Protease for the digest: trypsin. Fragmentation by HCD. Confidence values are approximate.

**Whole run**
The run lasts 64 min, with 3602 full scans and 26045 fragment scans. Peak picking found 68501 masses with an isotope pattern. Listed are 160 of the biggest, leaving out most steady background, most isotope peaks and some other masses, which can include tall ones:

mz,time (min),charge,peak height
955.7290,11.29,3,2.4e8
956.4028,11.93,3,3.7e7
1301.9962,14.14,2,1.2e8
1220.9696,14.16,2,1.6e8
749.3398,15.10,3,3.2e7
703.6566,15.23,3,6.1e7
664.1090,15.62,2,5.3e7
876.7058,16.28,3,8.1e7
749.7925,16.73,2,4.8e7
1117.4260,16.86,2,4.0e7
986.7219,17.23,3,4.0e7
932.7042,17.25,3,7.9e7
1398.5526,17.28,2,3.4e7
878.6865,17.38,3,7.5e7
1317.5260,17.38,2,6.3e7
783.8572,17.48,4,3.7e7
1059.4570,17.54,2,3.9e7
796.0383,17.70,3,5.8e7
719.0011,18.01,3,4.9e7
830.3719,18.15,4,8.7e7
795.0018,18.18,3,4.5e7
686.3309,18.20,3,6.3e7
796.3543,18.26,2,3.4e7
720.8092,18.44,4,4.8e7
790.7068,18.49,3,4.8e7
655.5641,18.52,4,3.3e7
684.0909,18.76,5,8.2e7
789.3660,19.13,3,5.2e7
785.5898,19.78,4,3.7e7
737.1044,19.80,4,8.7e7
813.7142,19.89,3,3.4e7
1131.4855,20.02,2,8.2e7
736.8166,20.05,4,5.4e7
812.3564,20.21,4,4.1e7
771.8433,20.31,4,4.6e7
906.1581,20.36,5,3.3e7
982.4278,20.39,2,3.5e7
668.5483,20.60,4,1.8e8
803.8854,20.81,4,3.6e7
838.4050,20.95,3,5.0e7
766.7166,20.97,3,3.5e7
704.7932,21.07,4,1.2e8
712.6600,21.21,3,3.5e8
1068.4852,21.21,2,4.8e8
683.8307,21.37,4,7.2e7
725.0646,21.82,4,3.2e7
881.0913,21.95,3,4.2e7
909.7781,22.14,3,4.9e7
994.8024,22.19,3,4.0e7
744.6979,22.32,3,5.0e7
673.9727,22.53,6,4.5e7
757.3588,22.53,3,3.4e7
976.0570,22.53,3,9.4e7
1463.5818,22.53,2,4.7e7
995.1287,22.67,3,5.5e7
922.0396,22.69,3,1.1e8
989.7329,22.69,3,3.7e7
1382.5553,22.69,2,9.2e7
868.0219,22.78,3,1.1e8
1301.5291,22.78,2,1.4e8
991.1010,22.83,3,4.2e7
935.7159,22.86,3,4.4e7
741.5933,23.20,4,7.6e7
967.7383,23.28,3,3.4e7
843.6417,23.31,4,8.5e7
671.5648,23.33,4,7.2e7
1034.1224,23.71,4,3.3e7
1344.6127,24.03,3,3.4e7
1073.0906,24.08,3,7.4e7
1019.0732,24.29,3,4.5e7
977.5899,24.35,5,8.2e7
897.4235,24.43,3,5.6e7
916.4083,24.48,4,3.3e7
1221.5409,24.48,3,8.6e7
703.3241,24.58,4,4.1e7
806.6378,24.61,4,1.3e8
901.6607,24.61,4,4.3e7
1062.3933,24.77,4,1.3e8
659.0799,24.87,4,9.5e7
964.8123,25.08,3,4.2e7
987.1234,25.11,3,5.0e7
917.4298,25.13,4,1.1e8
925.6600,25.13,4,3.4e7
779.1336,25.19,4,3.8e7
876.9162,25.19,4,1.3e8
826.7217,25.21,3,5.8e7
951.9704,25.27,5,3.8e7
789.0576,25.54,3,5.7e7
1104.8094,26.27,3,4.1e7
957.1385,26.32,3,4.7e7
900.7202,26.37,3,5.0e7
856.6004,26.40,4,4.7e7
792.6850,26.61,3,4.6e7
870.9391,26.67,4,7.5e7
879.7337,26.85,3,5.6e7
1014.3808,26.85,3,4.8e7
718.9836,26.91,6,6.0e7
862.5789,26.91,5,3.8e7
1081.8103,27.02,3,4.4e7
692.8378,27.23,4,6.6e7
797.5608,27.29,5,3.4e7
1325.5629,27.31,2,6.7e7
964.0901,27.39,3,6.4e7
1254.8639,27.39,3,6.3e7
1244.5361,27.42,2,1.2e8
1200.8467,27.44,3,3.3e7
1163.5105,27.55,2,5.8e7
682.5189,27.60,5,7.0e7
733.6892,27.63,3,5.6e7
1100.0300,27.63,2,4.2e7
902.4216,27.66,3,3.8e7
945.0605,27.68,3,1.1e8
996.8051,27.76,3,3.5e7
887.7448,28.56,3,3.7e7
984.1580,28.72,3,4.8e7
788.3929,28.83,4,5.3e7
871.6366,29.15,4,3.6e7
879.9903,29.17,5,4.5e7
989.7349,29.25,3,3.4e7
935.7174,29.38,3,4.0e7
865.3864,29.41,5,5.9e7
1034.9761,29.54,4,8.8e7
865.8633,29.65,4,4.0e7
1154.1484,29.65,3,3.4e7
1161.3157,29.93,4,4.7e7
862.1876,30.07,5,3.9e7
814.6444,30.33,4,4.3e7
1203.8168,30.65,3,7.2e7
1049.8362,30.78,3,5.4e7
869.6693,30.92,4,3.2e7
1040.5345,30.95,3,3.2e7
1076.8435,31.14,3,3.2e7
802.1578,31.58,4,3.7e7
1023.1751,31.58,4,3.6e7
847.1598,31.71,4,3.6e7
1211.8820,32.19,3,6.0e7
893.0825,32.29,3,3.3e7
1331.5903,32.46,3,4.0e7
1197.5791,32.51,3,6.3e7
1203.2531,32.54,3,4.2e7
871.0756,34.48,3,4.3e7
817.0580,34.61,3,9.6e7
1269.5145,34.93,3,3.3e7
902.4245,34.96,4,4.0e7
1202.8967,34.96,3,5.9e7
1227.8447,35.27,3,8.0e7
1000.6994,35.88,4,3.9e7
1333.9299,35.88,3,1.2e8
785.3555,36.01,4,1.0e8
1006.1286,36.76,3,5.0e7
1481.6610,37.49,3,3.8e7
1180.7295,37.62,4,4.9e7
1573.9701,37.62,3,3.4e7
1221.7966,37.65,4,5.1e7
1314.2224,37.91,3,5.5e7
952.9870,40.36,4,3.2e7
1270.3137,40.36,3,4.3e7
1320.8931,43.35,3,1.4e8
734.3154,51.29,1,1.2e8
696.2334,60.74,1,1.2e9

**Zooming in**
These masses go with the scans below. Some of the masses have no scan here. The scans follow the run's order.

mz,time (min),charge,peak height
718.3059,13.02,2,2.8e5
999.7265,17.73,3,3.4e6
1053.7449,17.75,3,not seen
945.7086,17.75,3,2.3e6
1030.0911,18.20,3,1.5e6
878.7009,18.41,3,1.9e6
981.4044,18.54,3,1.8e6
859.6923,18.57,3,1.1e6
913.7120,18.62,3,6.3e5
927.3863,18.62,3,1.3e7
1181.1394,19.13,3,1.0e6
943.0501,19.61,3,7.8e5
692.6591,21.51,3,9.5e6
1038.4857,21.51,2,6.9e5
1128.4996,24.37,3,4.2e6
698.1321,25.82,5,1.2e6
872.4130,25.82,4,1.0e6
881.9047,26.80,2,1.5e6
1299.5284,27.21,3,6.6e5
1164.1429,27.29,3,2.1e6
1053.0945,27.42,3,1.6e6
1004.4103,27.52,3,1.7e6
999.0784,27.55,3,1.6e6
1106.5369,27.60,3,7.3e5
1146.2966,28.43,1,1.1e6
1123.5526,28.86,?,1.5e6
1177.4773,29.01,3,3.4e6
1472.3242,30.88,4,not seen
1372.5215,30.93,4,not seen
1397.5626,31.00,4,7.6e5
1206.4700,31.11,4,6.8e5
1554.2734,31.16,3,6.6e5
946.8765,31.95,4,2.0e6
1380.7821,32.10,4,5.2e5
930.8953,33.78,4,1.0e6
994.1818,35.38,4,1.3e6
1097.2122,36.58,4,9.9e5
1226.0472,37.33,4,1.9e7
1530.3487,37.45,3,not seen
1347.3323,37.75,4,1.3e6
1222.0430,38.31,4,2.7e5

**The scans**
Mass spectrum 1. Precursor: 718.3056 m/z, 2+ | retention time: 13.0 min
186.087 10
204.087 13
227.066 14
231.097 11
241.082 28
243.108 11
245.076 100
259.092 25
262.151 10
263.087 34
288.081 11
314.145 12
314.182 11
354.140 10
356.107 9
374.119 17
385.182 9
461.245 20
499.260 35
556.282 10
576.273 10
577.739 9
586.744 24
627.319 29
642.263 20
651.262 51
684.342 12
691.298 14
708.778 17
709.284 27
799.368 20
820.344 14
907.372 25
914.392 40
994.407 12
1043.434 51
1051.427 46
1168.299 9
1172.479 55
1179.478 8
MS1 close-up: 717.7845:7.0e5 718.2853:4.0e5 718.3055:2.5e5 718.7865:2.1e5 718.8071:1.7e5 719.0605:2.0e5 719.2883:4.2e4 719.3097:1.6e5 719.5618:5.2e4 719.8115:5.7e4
Labelled peaks:
262.151  y2 +SR
461.245  y4 +AQ
576.273  y5 +D
691.298  y6 +D
820.344  y7 +E
907.372  y8 +S
994.407  y9 +S
1051.427  y10 +G
1179.478  y12 +GA
314.145  b5
385.182  b6 +A
186.087  internal AGG
243.108  internal AGGG
Match: AAGGGAGSSEDDAQSR (almost certain)

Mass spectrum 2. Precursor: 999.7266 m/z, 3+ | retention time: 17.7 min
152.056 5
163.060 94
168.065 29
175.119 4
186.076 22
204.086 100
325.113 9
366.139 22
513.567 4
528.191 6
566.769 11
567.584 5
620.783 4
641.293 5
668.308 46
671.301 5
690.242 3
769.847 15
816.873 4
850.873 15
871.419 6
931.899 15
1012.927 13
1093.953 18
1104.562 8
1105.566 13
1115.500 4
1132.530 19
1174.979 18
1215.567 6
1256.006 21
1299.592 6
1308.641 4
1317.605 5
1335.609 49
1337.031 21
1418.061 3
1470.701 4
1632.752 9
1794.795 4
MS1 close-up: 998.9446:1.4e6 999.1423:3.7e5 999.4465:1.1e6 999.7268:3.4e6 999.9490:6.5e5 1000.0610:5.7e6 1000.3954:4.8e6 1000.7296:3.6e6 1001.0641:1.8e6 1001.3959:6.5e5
Labelled peaks:
175.119  y1 +R
671.301  y5
871.419  y7 +TV
168.065  ox HexNAc-2H2O
186.076  ox HexNAc-H2O
204.086  ox HexNAc
366.139  ox HexHexNAc
513.567  Y2^3+
528.191  ox Hex2HexNAc
566.769  Y0^2+
567.584  Y3^3+
668.308  Y1^2+
769.847  Y2^2+
850.873  Y3^2+
931.899  Y4^2+
1012.927  Y5^2+
1132.530  Y0
1335.609  Y1
Match: N[+1864.6342]FTVAC[+57.0215]QHR (highly likely)

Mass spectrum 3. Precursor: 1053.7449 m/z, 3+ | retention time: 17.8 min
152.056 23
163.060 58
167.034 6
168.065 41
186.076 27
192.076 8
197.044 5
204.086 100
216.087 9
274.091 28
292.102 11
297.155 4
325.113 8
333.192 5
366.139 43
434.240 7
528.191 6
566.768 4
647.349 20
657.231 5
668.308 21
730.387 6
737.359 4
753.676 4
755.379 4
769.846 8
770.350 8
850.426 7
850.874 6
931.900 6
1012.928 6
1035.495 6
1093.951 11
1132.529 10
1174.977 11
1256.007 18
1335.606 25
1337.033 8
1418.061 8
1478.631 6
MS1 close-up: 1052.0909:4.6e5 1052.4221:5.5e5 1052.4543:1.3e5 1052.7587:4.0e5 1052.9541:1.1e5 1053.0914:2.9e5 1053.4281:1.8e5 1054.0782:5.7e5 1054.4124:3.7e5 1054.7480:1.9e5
Labelled peaks: none
Match: none found

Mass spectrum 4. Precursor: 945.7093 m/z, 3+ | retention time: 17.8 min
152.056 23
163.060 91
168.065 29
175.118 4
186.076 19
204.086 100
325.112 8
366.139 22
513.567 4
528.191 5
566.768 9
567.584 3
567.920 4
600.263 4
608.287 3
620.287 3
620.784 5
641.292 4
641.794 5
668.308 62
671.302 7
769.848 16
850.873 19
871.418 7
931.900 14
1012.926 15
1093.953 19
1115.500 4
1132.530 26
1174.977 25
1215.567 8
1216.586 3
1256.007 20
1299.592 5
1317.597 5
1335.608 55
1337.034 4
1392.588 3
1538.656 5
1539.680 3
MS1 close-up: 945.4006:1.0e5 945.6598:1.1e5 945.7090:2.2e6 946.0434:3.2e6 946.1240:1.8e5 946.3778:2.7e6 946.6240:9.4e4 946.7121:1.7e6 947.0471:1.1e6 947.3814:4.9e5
Labelled peaks:
175.118  y1 +R
600.263  y4 +C[+57.0215]QH
671.302  y5 +A
871.418  y7 +TV
168.065  ox HexNAc-2H2O
186.076  ox HexNAc-H2O
204.086  ox HexNAc
366.139  ox HexHexNAc
513.567  Y2^3+
528.191  ox Hex2HexNAc
566.768  Y0^2+
567.584  Y3^3+
668.308  Y1^2+
769.848  Y2^2+
850.873  Y3^2+
931.900  Y4^2+
1012.926  Y5^2+
1132.530  Y0
1335.608  Y1
567.920  Y3^3+ isotope
Match: N[+1702.5813]FTVAC[+57.0215]QHR (highly likely)

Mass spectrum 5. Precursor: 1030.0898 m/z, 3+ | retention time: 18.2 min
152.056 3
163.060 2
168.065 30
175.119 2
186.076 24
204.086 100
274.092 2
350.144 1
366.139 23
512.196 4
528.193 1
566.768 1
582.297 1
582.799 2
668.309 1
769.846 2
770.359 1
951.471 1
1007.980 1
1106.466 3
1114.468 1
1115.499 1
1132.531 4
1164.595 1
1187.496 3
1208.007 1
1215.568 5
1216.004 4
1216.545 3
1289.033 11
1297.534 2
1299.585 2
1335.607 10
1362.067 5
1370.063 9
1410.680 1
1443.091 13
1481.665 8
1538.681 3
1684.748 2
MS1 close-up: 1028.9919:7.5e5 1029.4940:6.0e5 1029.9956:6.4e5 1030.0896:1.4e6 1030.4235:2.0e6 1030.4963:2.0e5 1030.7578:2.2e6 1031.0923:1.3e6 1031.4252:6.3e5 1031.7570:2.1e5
Labelled peaks:
175.119  y1 +R
770.359  y6
168.065  ox HexNAc-2H2O
186.076  ox HexNAc-H2O
204.086  ox HexNAc
366.139  ox HexHexNAc
512.196  ox HexHexNAcFuc
528.193  ox Hex2HexNAc
566.768  Y0^2+
668.309  Y1^2+
769.846  Y2^2+
1132.531  Y0
1335.607  Y1
1481.665  Y1+Fuc
1538.681  Y2
1684.748  Y2+Fuc
Match: NFTVAC[+57.0215]QHR, glycosylated (about 1956 Da of glycan, composition uncertain) (highly likely)

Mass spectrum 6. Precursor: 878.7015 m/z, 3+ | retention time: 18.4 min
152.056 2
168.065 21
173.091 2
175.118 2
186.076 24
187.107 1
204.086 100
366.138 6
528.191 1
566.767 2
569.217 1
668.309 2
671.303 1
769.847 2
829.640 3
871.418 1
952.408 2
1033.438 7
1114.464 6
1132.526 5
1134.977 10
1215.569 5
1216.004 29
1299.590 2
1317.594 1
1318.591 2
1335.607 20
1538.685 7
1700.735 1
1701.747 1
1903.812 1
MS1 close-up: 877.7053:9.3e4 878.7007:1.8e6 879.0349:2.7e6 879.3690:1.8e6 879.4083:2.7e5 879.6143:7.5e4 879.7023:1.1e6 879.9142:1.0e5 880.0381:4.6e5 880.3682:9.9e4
Labelled peaks:
175.118  y1 +R
671.303  y5
871.418  y7 +TV
168.065  ox HexNAc-2H2O
186.076  ox HexNAc-H2O
204.086  ox HexNAc
366.138  ox HexHexNAc
528.191  ox Hex2HexNAc
566.767  Y0^2+
668.309  Y1^2+
769.847  Y2^2+
1132.526  Y0
1335.607  Y1
1538.685  Y2
1700.735  Y3
1701.747  Y3 isotope
Match: N[+1501.5553]FTVAC[+57.0215]QHR (highly likely)

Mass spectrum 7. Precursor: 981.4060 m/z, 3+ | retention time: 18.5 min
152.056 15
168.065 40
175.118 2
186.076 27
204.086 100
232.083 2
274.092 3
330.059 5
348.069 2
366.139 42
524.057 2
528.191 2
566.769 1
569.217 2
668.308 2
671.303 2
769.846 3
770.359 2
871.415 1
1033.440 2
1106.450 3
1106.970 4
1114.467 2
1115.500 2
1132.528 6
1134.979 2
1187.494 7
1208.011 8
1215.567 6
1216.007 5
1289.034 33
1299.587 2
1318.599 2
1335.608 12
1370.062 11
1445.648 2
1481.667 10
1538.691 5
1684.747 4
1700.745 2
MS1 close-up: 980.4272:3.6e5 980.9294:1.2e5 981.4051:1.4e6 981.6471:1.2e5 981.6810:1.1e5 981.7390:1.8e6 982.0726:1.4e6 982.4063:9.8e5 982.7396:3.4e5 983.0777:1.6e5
Labelled peaks:
175.118  y1 +R
671.303  y5
770.359  y6 +V
871.415  y7 +T
168.065  ox HexNAc-2H2O
186.076  ox HexNAc-H2O
204.086  ox HexNAc
366.139  ox HexHexNAc
528.191  ox Hex2HexNAc
566.769  Y0^2+
668.308  Y1^2+
769.846  Y2^2+
1132.528  Y0
1335.608  Y1
1481.667  Y1+Fuc
1538.691  Y2
1684.747  Y2+Fuc
1700.745  Y3
Match: NFTVAC[+57.0215]QHR plus an N-glycan near 1810 Da; its composition is open (highly likely)

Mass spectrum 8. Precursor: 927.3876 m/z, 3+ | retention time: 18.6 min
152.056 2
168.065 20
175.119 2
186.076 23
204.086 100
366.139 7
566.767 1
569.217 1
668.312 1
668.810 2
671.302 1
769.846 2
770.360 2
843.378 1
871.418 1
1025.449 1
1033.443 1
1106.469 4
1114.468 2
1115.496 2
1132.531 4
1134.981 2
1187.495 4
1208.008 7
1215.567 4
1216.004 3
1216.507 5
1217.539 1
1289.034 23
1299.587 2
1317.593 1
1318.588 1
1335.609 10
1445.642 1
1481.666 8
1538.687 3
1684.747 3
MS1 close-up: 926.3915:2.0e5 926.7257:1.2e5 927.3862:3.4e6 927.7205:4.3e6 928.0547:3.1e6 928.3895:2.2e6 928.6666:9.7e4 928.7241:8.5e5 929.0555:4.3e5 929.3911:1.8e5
Labelled peaks:
175.119  y1 +R
671.302  y5
770.360  y6 +V
871.418  y7 +T
168.065  ox HexNAc-2H2O
186.076  ox HexNAc-H2O
204.086  ox HexNAc
366.139  ox HexHexNAc
566.767  Y0^2+
668.312  Y1^2+
769.846  Y2^2+
1132.531  Y0
1335.609  Y1
1481.666  Y1+Fuc
1538.687  Y2
1684.747  Y2+Fuc
668.810  Y1^2+ isotope
Match: N[+1647.6132]FTVAC[+57.0215]QHR (highly likely)

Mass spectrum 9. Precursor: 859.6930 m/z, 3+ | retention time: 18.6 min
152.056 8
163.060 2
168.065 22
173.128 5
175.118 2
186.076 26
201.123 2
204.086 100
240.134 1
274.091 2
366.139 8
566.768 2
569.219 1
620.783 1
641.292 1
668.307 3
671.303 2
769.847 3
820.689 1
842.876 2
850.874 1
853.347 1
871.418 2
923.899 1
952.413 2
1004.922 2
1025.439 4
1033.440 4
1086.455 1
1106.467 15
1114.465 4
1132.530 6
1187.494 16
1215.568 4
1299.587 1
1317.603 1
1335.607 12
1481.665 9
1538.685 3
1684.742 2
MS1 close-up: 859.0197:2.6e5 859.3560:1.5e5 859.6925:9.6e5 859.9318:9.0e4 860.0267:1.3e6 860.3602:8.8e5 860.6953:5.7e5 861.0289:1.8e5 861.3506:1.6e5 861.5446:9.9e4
Labelled peaks:
175.118  y1 +R
671.303  y5
871.418  y7 +TV
168.065  ox HexNAc-2H2O
186.076  ox HexNAc-H2O
204.086  ox HexNAc
366.139  ox HexHexNAc
566.768  Y0^2+
668.307  Y1^2+
769.847  Y2^2+
842.876  Y2+Fuc^2+
850.874  Y3^2+
1132.530  Y0
1335.607  Y1
1481.665  Y1+Fuc
1538.685  Y2
1684.742  Y2+Fuc
173.128  internal TV-CO
201.123  internal TV
Match: N[+1444.5339]FTVAC[+57.0215]QHR (highly likely)

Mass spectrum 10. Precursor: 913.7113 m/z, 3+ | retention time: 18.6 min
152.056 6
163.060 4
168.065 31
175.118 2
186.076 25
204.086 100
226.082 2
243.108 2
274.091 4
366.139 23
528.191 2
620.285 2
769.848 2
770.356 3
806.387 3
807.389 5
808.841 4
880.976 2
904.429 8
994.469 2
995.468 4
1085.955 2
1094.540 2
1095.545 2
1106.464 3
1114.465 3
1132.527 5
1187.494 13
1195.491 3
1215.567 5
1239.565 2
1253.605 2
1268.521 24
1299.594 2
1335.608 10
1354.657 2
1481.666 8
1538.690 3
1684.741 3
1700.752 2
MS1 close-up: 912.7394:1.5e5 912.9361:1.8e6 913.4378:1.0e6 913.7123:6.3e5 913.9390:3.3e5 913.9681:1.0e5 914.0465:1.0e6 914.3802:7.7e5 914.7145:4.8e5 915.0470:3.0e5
Labelled peaks: none
Match: unknown

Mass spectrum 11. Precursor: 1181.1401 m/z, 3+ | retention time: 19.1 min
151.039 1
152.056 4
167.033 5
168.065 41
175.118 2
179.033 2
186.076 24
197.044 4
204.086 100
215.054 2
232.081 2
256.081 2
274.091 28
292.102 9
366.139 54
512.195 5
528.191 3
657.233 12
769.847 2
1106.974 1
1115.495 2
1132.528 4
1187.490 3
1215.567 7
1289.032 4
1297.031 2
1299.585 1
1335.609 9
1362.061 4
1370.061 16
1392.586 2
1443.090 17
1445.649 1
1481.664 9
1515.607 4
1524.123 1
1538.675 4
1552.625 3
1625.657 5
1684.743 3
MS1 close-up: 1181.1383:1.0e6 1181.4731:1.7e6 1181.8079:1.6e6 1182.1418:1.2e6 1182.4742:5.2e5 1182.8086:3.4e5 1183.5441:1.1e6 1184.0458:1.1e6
Labelled peaks: none
Match: no peptide assigned

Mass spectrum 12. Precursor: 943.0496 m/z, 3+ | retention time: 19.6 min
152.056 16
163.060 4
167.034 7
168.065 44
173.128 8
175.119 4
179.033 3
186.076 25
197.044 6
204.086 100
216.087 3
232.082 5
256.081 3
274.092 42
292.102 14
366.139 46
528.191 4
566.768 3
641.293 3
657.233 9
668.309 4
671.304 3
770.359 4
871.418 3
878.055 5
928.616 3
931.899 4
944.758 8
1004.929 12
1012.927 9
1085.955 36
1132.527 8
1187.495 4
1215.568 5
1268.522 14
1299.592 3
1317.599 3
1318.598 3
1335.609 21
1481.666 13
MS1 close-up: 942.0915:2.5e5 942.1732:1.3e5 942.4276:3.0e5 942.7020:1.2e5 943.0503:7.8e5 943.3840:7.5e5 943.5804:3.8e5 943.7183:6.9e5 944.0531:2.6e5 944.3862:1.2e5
Labelled peaks:
175.119  y1 +R
671.304  y5
770.359  y6 +V
871.418  y7 +T
168.065  ox HexNAc-2H2O
186.076  ox HexNAc-H2O
204.086  ox HexNAc
274.092  ox NeuAc-H2O
292.102  ox NeuAc
366.139  ox HexHexNAc
528.191  ox Hex2HexNAc
566.768  Y0^2+
657.233  ox HexHexNAcNeuAc
668.309  Y1^2+
931.899  Y4^2+
1012.927  Y5^2+
1132.527  Y0
1335.609  Y1
1481.666  Y1+Fuc
Match: N[+1694.6027]FTVAC[+57.0215]QHR (highly likely)

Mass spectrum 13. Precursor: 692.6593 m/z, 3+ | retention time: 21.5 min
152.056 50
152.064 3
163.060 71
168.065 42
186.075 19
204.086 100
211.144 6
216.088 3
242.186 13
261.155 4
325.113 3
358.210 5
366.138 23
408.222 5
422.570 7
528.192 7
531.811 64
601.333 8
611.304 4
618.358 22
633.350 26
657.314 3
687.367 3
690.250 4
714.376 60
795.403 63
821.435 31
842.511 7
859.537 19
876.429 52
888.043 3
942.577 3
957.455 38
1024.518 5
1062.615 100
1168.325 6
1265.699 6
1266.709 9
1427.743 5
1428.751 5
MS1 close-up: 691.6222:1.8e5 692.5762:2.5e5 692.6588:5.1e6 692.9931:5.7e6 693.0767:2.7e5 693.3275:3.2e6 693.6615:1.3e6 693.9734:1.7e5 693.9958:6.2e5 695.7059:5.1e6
Labelled peaks:
261.155  y2 +NK
408.222  y3 +F
618.358  y5 +PL
242.186  b2 +LK
601.333  y5-NH3
168.065  ox HexNAc-2H2O
186.075  ox HexNAc-H2O
204.086  ox HexNAc
366.138  ox HexHexNAc
422.570  Y2^3+
528.192  ox Hex2HexNAc
531.811  Y1^2+
633.350  Y2^2+
714.376  Y3^2+
795.403  Y4^2+
859.537  Y0
876.429  Y5^2+
1062.615  Y1
1265.699  Y2
1427.743  Y3
211.144  internal PL
358.210  internal PLF
1266.709  Y2 isotope
1428.751  Y3 isotope
Match: LKPLFN[+1216.4229]K (highly likely)

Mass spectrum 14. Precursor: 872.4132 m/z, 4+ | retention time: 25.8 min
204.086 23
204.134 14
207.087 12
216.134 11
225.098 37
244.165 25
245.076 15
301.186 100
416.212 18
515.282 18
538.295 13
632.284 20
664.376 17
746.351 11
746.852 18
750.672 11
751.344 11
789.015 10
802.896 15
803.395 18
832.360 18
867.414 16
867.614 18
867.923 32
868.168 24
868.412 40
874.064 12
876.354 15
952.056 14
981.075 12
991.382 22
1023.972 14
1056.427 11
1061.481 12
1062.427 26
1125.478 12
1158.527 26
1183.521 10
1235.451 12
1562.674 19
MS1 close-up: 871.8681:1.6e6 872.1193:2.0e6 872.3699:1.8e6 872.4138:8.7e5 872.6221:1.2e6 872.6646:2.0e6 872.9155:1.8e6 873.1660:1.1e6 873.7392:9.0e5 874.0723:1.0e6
Labelled peaks:
244.165  y2 +PK
515.282  y5 +PSS
1061.481  y10
1158.527  y11 +P
1562.674  y14 +PC[+57.0215]F
1023.972  y19^2+
874.064  y24^3+
225.098  b2 +HS
538.295  b5 +TIV
207.087  b2-H2O
Match: HSTIVLDTNDKESPTASKPC[+57.0215]FPENESSPSSPK (highly likely)
Probable second peptide in the scan: LKDLGHPVEEEDELESGDQEDEDDESEDPGK [z=4] - y2 204.134, y3 301.186, y4 416.212, y6 632.284, b6 664.376, y8 876.354, y9 991.382, y11 1235.451

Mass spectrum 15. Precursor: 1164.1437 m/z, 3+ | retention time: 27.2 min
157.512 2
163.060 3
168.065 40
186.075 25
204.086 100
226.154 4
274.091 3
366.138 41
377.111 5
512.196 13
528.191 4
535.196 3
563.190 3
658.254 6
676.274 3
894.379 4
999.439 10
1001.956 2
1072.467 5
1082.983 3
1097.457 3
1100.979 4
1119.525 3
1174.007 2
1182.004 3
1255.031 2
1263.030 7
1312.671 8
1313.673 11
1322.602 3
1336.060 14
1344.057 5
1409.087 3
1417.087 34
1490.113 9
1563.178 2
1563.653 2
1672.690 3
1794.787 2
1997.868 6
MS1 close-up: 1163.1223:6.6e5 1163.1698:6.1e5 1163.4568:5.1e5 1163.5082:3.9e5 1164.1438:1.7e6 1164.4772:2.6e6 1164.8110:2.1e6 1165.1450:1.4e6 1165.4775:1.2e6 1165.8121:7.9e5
Labelled peaks:
894.379  y8
1119.525  y10 +PK
377.111  b3 +TC[+57.0215]D
563.190  b4 +W
676.274  b5 +L
535.196  a4
168.065  ox HexNAc-2H2O
186.075  ox HexNAc-H2O
204.086  ox HexNAc
366.138  ox HexHexNAc
512.196  ox HexHexNAcFuc
528.191  ox Hex2HexNAc
999.439  Y1^2+
1072.467  Y1+Fuc^2+
1100.979  Y2^2+
1174.007  Y2+Fuc^2+
1182.004  Y3^2+
1263.030  Y4^2+
1344.057  Y5^2+
1794.787  Y0
1997.868  Y1
226.154  internal PK
Match: TC[+57.0215]DWLPKPNMSASC[+57.0215]K plus an N-glycan near 1696 Da; its composition is open (highly likely)

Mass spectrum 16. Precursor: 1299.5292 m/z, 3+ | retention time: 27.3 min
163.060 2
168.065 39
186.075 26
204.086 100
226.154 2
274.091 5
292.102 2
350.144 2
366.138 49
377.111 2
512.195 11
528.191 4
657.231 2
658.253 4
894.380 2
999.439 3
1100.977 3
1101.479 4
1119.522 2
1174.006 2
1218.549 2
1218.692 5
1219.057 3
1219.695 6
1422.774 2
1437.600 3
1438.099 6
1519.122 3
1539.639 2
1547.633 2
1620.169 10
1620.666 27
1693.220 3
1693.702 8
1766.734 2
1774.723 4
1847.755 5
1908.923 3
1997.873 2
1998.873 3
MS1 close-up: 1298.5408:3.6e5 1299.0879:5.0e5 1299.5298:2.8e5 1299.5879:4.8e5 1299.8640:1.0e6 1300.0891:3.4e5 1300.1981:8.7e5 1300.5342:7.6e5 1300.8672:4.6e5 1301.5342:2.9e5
Labelled peaks:
894.380  y8
1119.522  y10 +PK
377.111  b3 +TC[+57.0215]D
658.253  b5-H2O
168.065  ox HexNAc-2H2O
186.075  ox HexNAc-H2O
204.086  ox HexNAc
274.091  ox NeuAc-H2O
292.102  ox NeuAc
366.138  ox HexHexNAc
512.195  ox HexHexNAcFuc
528.191  ox Hex2HexNAc
657.231  ox HexHexNAcNeuAc
999.439  Y1^2+
1100.977  Y2^2+
1174.006  Y2+Fuc^2+
1997.873  Y1
226.154  internal PK
1101.479  Y2^2+ isotope
1998.873  Y1 isotope
Match: TC[+57.0215]DWLPKPN[+2100.7615]MSASC[+57.0215]K with an M+1 precursor (highly likely)

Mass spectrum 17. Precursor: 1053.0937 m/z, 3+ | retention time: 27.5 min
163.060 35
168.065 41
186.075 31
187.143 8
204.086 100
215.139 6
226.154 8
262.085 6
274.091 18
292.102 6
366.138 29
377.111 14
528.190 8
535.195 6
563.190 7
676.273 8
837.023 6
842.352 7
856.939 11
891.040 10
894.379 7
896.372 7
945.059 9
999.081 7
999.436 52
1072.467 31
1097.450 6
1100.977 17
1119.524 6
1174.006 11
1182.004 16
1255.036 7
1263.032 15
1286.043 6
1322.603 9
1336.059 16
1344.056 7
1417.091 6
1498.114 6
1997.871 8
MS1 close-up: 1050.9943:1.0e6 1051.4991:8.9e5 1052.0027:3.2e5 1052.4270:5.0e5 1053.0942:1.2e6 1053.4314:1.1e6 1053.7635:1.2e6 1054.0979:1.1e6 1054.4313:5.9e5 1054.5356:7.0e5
Labelled peaks:
894.379  y8
1119.524  y10 +PK
262.085  b2 +TC[+57.0215]
377.111  b3 +D
563.190  b4 +W
676.273  b5 +L
535.195  a4
168.065  ox HexNAc-2H2O
186.075  ox HexNAc-H2O
204.086  ox HexNAc
366.138  ox HexHexNAc
528.190  ox Hex2HexNAc
842.352  Y4^3+
896.372  Y5^3+
999.436  Y1^2+
1072.467  Y1+Fuc^2+
1100.977  Y2^2+
1174.006  Y2+Fuc^2+
1182.004  Y3^2+
1263.032  Y4^2+
1344.056  Y5^2+
1997.871  Y1
226.154  internal PK
Match: TC[+57.0215]DWLPKPNMSASC[+57.0215]K carrying about 1362 Da of N-glycan of unsettled composition (highly likely)

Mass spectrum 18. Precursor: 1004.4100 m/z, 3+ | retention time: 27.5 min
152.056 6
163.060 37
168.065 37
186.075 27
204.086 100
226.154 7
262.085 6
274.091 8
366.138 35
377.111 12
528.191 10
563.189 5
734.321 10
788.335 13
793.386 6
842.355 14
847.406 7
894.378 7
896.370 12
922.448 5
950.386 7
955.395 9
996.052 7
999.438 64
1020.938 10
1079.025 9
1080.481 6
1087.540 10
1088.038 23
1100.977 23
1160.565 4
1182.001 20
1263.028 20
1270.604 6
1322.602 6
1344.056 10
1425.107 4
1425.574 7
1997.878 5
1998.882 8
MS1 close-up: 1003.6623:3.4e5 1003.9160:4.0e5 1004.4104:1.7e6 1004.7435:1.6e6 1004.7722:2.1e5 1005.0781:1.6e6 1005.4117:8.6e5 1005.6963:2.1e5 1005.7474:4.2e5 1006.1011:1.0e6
Labelled peaks:
894.378  y8
262.085  b2 +TC[+57.0215]
377.111  b3 +D
563.189  b4 +W
168.065  ox HexNAc-2H2O
186.075  ox HexNAc-H2O
204.086  ox HexNAc
366.138  ox HexHexNAc
528.191  ox Hex2HexNAc
734.321  Y2^3+
788.335  Y3^3+
842.355  Y4^3+
896.370  Y5^3+
999.438  Y1^2+
1100.977  Y2^2+
1182.001  Y3^2+
1263.028  Y4^2+
1344.056  Y5^2+
1997.878  Y1
226.154  internal PK
1998.882  Y1 isotope
Match: TC[+57.0215]DWLPKPNMSASC[+57.0215]K with an N-glycan of about 1216 Da, composition not settled (highly likely)

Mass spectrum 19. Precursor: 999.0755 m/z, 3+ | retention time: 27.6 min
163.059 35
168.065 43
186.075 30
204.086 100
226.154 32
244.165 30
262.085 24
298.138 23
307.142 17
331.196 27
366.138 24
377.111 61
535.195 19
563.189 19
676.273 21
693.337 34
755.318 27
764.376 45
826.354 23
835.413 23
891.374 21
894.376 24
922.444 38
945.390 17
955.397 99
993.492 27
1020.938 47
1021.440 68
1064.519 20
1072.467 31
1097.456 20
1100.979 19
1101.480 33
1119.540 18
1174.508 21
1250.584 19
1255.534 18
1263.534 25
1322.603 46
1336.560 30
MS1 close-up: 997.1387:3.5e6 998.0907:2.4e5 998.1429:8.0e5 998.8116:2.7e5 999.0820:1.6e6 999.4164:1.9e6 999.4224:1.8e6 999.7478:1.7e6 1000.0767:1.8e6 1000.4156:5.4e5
Labelled peaks:
307.142  y2 +C[+57.0215]K
894.376  y8
262.085  b2 +TC[+57.0215]
377.111  b3 +D
563.189  b4 +W
676.273  b5 +L
755.318  b6-H2O
535.195  a4
168.065  ox HexNAc-2H2O
186.075  ox HexNAc-H2O
204.086  ox HexNAc
366.138  ox HexHexNAc
1072.467  Y1+Fuc^2+
1100.979  Y2^2+
1101.480  Y2^2+ isotope
Match: TC[+57.0215]DWLPKPN[+1200.4280]MSASC[+57.0215]K (highly likely)

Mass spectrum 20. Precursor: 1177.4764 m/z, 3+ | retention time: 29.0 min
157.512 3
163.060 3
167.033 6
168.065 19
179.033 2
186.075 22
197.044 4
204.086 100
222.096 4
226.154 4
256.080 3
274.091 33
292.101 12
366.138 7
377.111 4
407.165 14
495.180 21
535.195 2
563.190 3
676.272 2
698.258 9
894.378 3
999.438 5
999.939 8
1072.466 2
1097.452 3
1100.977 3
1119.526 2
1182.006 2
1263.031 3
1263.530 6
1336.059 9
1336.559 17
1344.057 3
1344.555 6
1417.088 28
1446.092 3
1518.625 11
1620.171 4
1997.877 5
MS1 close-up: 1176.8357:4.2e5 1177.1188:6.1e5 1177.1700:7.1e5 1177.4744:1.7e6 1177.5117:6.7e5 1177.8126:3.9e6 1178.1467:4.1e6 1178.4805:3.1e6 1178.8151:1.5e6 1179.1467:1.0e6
Labelled peaks:
894.378  y8
1119.526  y10 +PK
377.111  b3 +TC[+57.0215]D
563.190  b4 +W
676.272  b5 +L
535.195  a4
168.065  ox HexNAc-2H2O
186.075  ox HexNAc-H2O
204.086  ox HexNAc
274.091  ox NeuAc-H2O
292.101  ox NeuAc
366.138  ox HexHexNAc
999.438  Y1^2+
1072.466  Y1+Fuc^2+
1100.977  Y2^2+
1182.006  Y3^2+
1263.031  Y4^2+
1344.057  Y5^2+
1997.877  Y1
226.154  internal PK
999.939  Y1^2+ isotope
1263.530  Y4^2+ isotope
1344.555  Y5^2+ isotope
Match: TC[+57.0215]DWLPKPN[+1735.6293]MSASC[+57.0215]K (highly likely)

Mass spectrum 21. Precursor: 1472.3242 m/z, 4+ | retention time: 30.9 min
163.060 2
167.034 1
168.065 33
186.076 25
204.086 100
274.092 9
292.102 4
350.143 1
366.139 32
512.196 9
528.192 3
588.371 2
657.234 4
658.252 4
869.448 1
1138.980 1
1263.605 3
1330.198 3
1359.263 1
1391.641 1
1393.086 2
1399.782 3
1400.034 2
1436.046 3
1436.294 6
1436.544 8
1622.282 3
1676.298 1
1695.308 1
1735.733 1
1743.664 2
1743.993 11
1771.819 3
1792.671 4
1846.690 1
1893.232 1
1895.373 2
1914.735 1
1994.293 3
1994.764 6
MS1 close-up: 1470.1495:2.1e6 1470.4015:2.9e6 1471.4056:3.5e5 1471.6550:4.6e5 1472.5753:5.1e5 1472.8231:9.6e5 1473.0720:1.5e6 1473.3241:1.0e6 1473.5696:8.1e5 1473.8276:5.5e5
Labelled peaks: none
Match: not identified

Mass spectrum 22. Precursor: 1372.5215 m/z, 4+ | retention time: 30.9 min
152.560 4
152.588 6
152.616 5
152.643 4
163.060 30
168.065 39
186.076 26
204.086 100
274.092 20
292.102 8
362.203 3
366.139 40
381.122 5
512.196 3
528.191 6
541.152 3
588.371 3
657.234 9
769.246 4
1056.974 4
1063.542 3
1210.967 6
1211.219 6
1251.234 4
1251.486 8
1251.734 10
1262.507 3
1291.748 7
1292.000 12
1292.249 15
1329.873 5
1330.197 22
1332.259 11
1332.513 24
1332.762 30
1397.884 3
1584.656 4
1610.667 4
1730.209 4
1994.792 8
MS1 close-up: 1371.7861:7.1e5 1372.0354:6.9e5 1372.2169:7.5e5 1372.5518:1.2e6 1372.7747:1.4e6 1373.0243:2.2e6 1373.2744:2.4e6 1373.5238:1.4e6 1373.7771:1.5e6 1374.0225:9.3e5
Labelled peaks: none
Match: unassigned

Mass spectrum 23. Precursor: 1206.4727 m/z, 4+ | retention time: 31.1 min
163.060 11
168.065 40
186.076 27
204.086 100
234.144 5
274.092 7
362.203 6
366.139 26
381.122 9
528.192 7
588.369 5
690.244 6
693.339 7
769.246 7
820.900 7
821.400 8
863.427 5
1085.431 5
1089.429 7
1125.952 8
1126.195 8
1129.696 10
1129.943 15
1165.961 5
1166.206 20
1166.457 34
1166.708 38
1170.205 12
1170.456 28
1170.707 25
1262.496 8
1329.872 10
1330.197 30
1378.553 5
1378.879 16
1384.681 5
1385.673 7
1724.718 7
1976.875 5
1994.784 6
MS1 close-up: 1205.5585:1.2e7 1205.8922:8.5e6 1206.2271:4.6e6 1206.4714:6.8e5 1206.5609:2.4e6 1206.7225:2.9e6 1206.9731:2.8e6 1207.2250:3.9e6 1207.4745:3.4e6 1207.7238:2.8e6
Labelled peaks: none
Match: unknown

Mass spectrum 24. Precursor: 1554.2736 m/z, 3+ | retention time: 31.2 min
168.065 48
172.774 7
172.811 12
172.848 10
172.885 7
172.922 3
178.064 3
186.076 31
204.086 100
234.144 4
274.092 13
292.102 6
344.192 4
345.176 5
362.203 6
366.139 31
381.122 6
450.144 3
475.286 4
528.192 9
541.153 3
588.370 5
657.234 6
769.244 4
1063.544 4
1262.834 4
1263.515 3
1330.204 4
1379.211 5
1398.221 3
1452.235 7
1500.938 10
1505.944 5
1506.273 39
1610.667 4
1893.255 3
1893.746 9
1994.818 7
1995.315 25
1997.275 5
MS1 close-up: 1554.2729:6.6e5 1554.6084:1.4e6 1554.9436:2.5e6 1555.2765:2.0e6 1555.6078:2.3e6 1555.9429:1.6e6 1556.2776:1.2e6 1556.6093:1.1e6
Labelled peaks: none
Match: not identified

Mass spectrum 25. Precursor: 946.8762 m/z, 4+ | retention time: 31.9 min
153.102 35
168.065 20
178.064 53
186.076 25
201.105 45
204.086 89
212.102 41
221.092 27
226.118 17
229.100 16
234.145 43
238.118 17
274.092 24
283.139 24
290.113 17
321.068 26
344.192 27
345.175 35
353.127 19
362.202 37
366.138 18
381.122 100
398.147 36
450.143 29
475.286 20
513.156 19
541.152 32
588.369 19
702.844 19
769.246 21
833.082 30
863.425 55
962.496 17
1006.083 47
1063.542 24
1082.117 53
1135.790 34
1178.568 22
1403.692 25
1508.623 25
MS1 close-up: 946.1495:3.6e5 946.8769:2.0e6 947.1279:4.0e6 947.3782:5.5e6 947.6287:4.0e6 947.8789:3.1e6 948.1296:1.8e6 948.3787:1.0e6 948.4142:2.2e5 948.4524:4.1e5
Labelled peaks:
234.145  y2 +SK
362.202  y3 +Q
475.286  y4 +I
588.369  y5 +L
863.425  y7 +C[+57.0215]D
962.496  y8 +V
1063.542  y9 +T
1178.568  y10 +D
1508.623  y25^2+
1006.083  y25^3+
1082.117  y27^3+ +PM
221.092  b2 +YG
381.122  b3 +C[+57.0215]
541.152  b4 +C[+57.0215]
769.246  b6 +PM
344.192  y3-H2O
345.175  y3-NH3
353.127  a3
513.156  a4
201.105  internal PM-CO
212.102  internal PN
226.118  internal PQ
229.100  internal PM
283.139  internal PNA
321.068  internal C[+57.0215]C[+57.0215]
Match: YGC[+57.0215]C[+57.0215]PMPNATC[+57.0215]C[+57.0215]SDHLHC[+57.0215]C[+57.0215]PQDTVC[+57.0215]DLIQSK (highly likely)

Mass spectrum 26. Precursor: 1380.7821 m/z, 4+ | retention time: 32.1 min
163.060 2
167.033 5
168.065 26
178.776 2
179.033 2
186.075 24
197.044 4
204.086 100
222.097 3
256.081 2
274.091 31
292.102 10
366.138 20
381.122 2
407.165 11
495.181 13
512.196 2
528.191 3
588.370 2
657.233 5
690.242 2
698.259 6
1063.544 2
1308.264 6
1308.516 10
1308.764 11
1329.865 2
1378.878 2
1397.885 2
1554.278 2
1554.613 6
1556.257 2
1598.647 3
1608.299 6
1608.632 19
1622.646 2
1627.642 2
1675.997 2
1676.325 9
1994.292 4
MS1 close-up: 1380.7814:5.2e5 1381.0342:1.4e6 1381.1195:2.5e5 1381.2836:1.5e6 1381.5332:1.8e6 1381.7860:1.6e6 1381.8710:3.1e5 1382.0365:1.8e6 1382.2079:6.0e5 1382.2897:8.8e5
Labelled peaks: none
Match: no confident match

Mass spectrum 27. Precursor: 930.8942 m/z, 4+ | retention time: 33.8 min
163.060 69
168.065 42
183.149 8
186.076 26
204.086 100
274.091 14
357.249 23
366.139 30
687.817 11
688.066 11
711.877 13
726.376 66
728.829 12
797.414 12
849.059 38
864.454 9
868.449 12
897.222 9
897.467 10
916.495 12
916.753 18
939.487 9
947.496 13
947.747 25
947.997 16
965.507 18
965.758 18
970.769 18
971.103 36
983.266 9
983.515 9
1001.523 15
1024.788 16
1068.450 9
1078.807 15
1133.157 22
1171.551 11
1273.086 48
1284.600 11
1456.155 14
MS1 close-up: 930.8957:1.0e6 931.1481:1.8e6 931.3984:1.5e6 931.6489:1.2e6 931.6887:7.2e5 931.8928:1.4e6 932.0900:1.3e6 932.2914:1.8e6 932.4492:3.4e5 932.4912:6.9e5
Labelled peaks: none
Match: none found

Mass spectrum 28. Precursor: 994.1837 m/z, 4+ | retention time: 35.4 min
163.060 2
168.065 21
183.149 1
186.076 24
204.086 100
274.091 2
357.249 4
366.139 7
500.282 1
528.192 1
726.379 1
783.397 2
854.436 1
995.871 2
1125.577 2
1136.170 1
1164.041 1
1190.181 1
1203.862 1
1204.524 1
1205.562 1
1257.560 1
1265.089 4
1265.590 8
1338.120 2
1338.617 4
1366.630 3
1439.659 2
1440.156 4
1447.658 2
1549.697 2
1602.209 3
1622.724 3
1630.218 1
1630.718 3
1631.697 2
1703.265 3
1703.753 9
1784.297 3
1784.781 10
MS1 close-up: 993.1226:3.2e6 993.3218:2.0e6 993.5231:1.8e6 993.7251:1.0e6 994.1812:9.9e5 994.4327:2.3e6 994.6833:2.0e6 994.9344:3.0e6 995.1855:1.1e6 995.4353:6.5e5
Labelled peaks: none
Match: unidentified

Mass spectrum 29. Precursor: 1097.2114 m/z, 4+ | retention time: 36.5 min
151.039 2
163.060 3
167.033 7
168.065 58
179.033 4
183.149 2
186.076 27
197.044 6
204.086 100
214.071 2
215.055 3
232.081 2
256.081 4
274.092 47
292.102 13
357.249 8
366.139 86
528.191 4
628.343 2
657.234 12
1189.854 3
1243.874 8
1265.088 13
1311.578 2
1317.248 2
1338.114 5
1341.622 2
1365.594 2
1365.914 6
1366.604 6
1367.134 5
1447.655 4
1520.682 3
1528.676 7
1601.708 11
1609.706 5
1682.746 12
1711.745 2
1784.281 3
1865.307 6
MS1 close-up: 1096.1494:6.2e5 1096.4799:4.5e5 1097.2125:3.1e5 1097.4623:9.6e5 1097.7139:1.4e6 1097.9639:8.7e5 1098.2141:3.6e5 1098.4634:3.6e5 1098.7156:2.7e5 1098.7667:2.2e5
Labelled peaks: none
Match: unidentified

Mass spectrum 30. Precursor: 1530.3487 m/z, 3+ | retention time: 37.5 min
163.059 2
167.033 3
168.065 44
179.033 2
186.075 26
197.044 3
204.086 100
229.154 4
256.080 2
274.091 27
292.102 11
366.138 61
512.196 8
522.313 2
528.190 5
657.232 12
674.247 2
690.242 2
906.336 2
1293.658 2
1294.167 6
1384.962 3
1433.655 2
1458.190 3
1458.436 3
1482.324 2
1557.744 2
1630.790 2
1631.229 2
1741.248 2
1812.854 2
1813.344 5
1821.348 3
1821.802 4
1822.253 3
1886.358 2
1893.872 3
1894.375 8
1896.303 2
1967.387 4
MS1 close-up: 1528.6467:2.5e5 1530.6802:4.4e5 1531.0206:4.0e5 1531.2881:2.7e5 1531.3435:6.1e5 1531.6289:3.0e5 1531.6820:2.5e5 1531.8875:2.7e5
Labelled peaks: none
Match: no confident match

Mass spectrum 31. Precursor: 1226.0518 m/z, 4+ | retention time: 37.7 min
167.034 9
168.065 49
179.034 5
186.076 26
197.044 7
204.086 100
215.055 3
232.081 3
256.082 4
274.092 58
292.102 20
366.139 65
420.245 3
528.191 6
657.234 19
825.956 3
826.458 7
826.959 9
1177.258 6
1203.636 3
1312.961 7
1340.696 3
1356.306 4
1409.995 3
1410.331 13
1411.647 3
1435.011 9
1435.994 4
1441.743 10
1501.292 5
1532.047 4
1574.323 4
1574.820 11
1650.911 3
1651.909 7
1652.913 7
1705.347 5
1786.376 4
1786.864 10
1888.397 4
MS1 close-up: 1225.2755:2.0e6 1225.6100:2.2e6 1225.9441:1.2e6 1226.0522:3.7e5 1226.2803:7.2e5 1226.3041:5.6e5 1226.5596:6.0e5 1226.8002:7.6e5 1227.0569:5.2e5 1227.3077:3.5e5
Labelled peaks: none
Match: not identified

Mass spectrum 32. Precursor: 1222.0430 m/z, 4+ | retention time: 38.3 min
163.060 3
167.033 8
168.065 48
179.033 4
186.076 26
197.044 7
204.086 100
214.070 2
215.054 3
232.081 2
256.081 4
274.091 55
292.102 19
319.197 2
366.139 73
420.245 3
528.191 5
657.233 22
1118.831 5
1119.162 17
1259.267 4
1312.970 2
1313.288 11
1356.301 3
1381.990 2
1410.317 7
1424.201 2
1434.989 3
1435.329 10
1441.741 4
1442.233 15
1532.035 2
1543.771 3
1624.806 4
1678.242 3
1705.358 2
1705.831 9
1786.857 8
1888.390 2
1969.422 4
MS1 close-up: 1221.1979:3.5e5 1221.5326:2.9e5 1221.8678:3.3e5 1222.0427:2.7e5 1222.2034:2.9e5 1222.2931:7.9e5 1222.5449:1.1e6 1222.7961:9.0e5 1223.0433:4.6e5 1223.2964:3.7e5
Labelled peaks: none
Match: none found

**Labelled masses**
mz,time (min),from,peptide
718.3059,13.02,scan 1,AAGGGAGSSEDDAQSR
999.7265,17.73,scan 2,N[+1864.6342]FTVAC[+57.0215]QHR
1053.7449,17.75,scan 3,unlabelled
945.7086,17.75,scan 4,N[+1702.5813]FTVAC[+57.0215]QHR
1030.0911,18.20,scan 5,NFTVAC[+57.0215]QHR carrying about 1956 Da of N-glycan of unsettled composition
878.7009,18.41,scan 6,N[+1501.5553]FTVAC[+57.0215]QHR
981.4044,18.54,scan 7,NFTVAC[+57.0215]QHR carrying about 1810 Da of N-glycan of unsettled composition
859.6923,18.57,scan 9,N[+1444.5339]FTVAC[+57.0215]QHR
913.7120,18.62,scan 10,unlabelled
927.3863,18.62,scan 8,N[+1647.6132]FTVAC[+57.0215]QHR
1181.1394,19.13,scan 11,unlabelled
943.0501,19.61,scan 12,N[+1694.6027]FTVAC[+57.0215]QHR
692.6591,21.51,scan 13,LKPLFN[+1216.4229]K
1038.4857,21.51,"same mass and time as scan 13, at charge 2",LKPLFN[+1216.4229]K
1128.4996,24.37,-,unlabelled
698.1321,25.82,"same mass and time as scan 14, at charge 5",HSTIVLDTNDKESPTASKPC[+57.0215]FPENESSPSSPK
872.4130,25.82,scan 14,HSTIVLDTNDKESPTASKPC[+57.0215]FPENESSPSSPK
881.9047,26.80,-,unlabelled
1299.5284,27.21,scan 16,TC[+57.0215]DWLPKPN[+2100.7615]MSASC[+57.0215]K with an M+1 precursor
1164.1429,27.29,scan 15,TC[+57.0215]DWLPKPNMSASC[+57.0215]K carrying about 1696 Da of N-glycan of unsettled composition
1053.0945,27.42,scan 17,TC[+57.0215]DWLPKPNMSASC[+57.0215]K plus an N-glycan near 1362 Da; its composition is open
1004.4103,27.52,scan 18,"TC[+57.0215]DWLPKPNMSASC[+57.0215]K, glycosylated (about 1216 Da of glycan, composition uncertain)"
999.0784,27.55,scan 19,TC[+57.0215]DWLPKPN[+1200.4280]MSASC[+57.0215]K
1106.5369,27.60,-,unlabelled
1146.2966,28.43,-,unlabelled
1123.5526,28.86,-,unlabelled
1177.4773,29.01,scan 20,TC[+57.0215]DWLPKPN[+1735.6293]MSASC[+57.0215]K
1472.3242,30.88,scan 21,unlabelled
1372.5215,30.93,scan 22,unlabelled
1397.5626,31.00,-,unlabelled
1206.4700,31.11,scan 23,unlabelled
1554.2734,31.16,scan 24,unlabelled
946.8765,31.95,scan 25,YGC[+57.0215]C[+57.0215]PMPNATC[+57.0215]C[+57.0215]SDHLHC[+57.0215]C[+57.0215]PQDTVC[+57.0215]DLIQSK
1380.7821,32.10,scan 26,unlabelled
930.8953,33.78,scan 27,unlabelled
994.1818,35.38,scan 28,unlabelled
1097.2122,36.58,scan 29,unlabelled
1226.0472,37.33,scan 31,unlabelled
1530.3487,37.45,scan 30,unlabelled
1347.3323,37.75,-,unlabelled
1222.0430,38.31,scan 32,unlabelled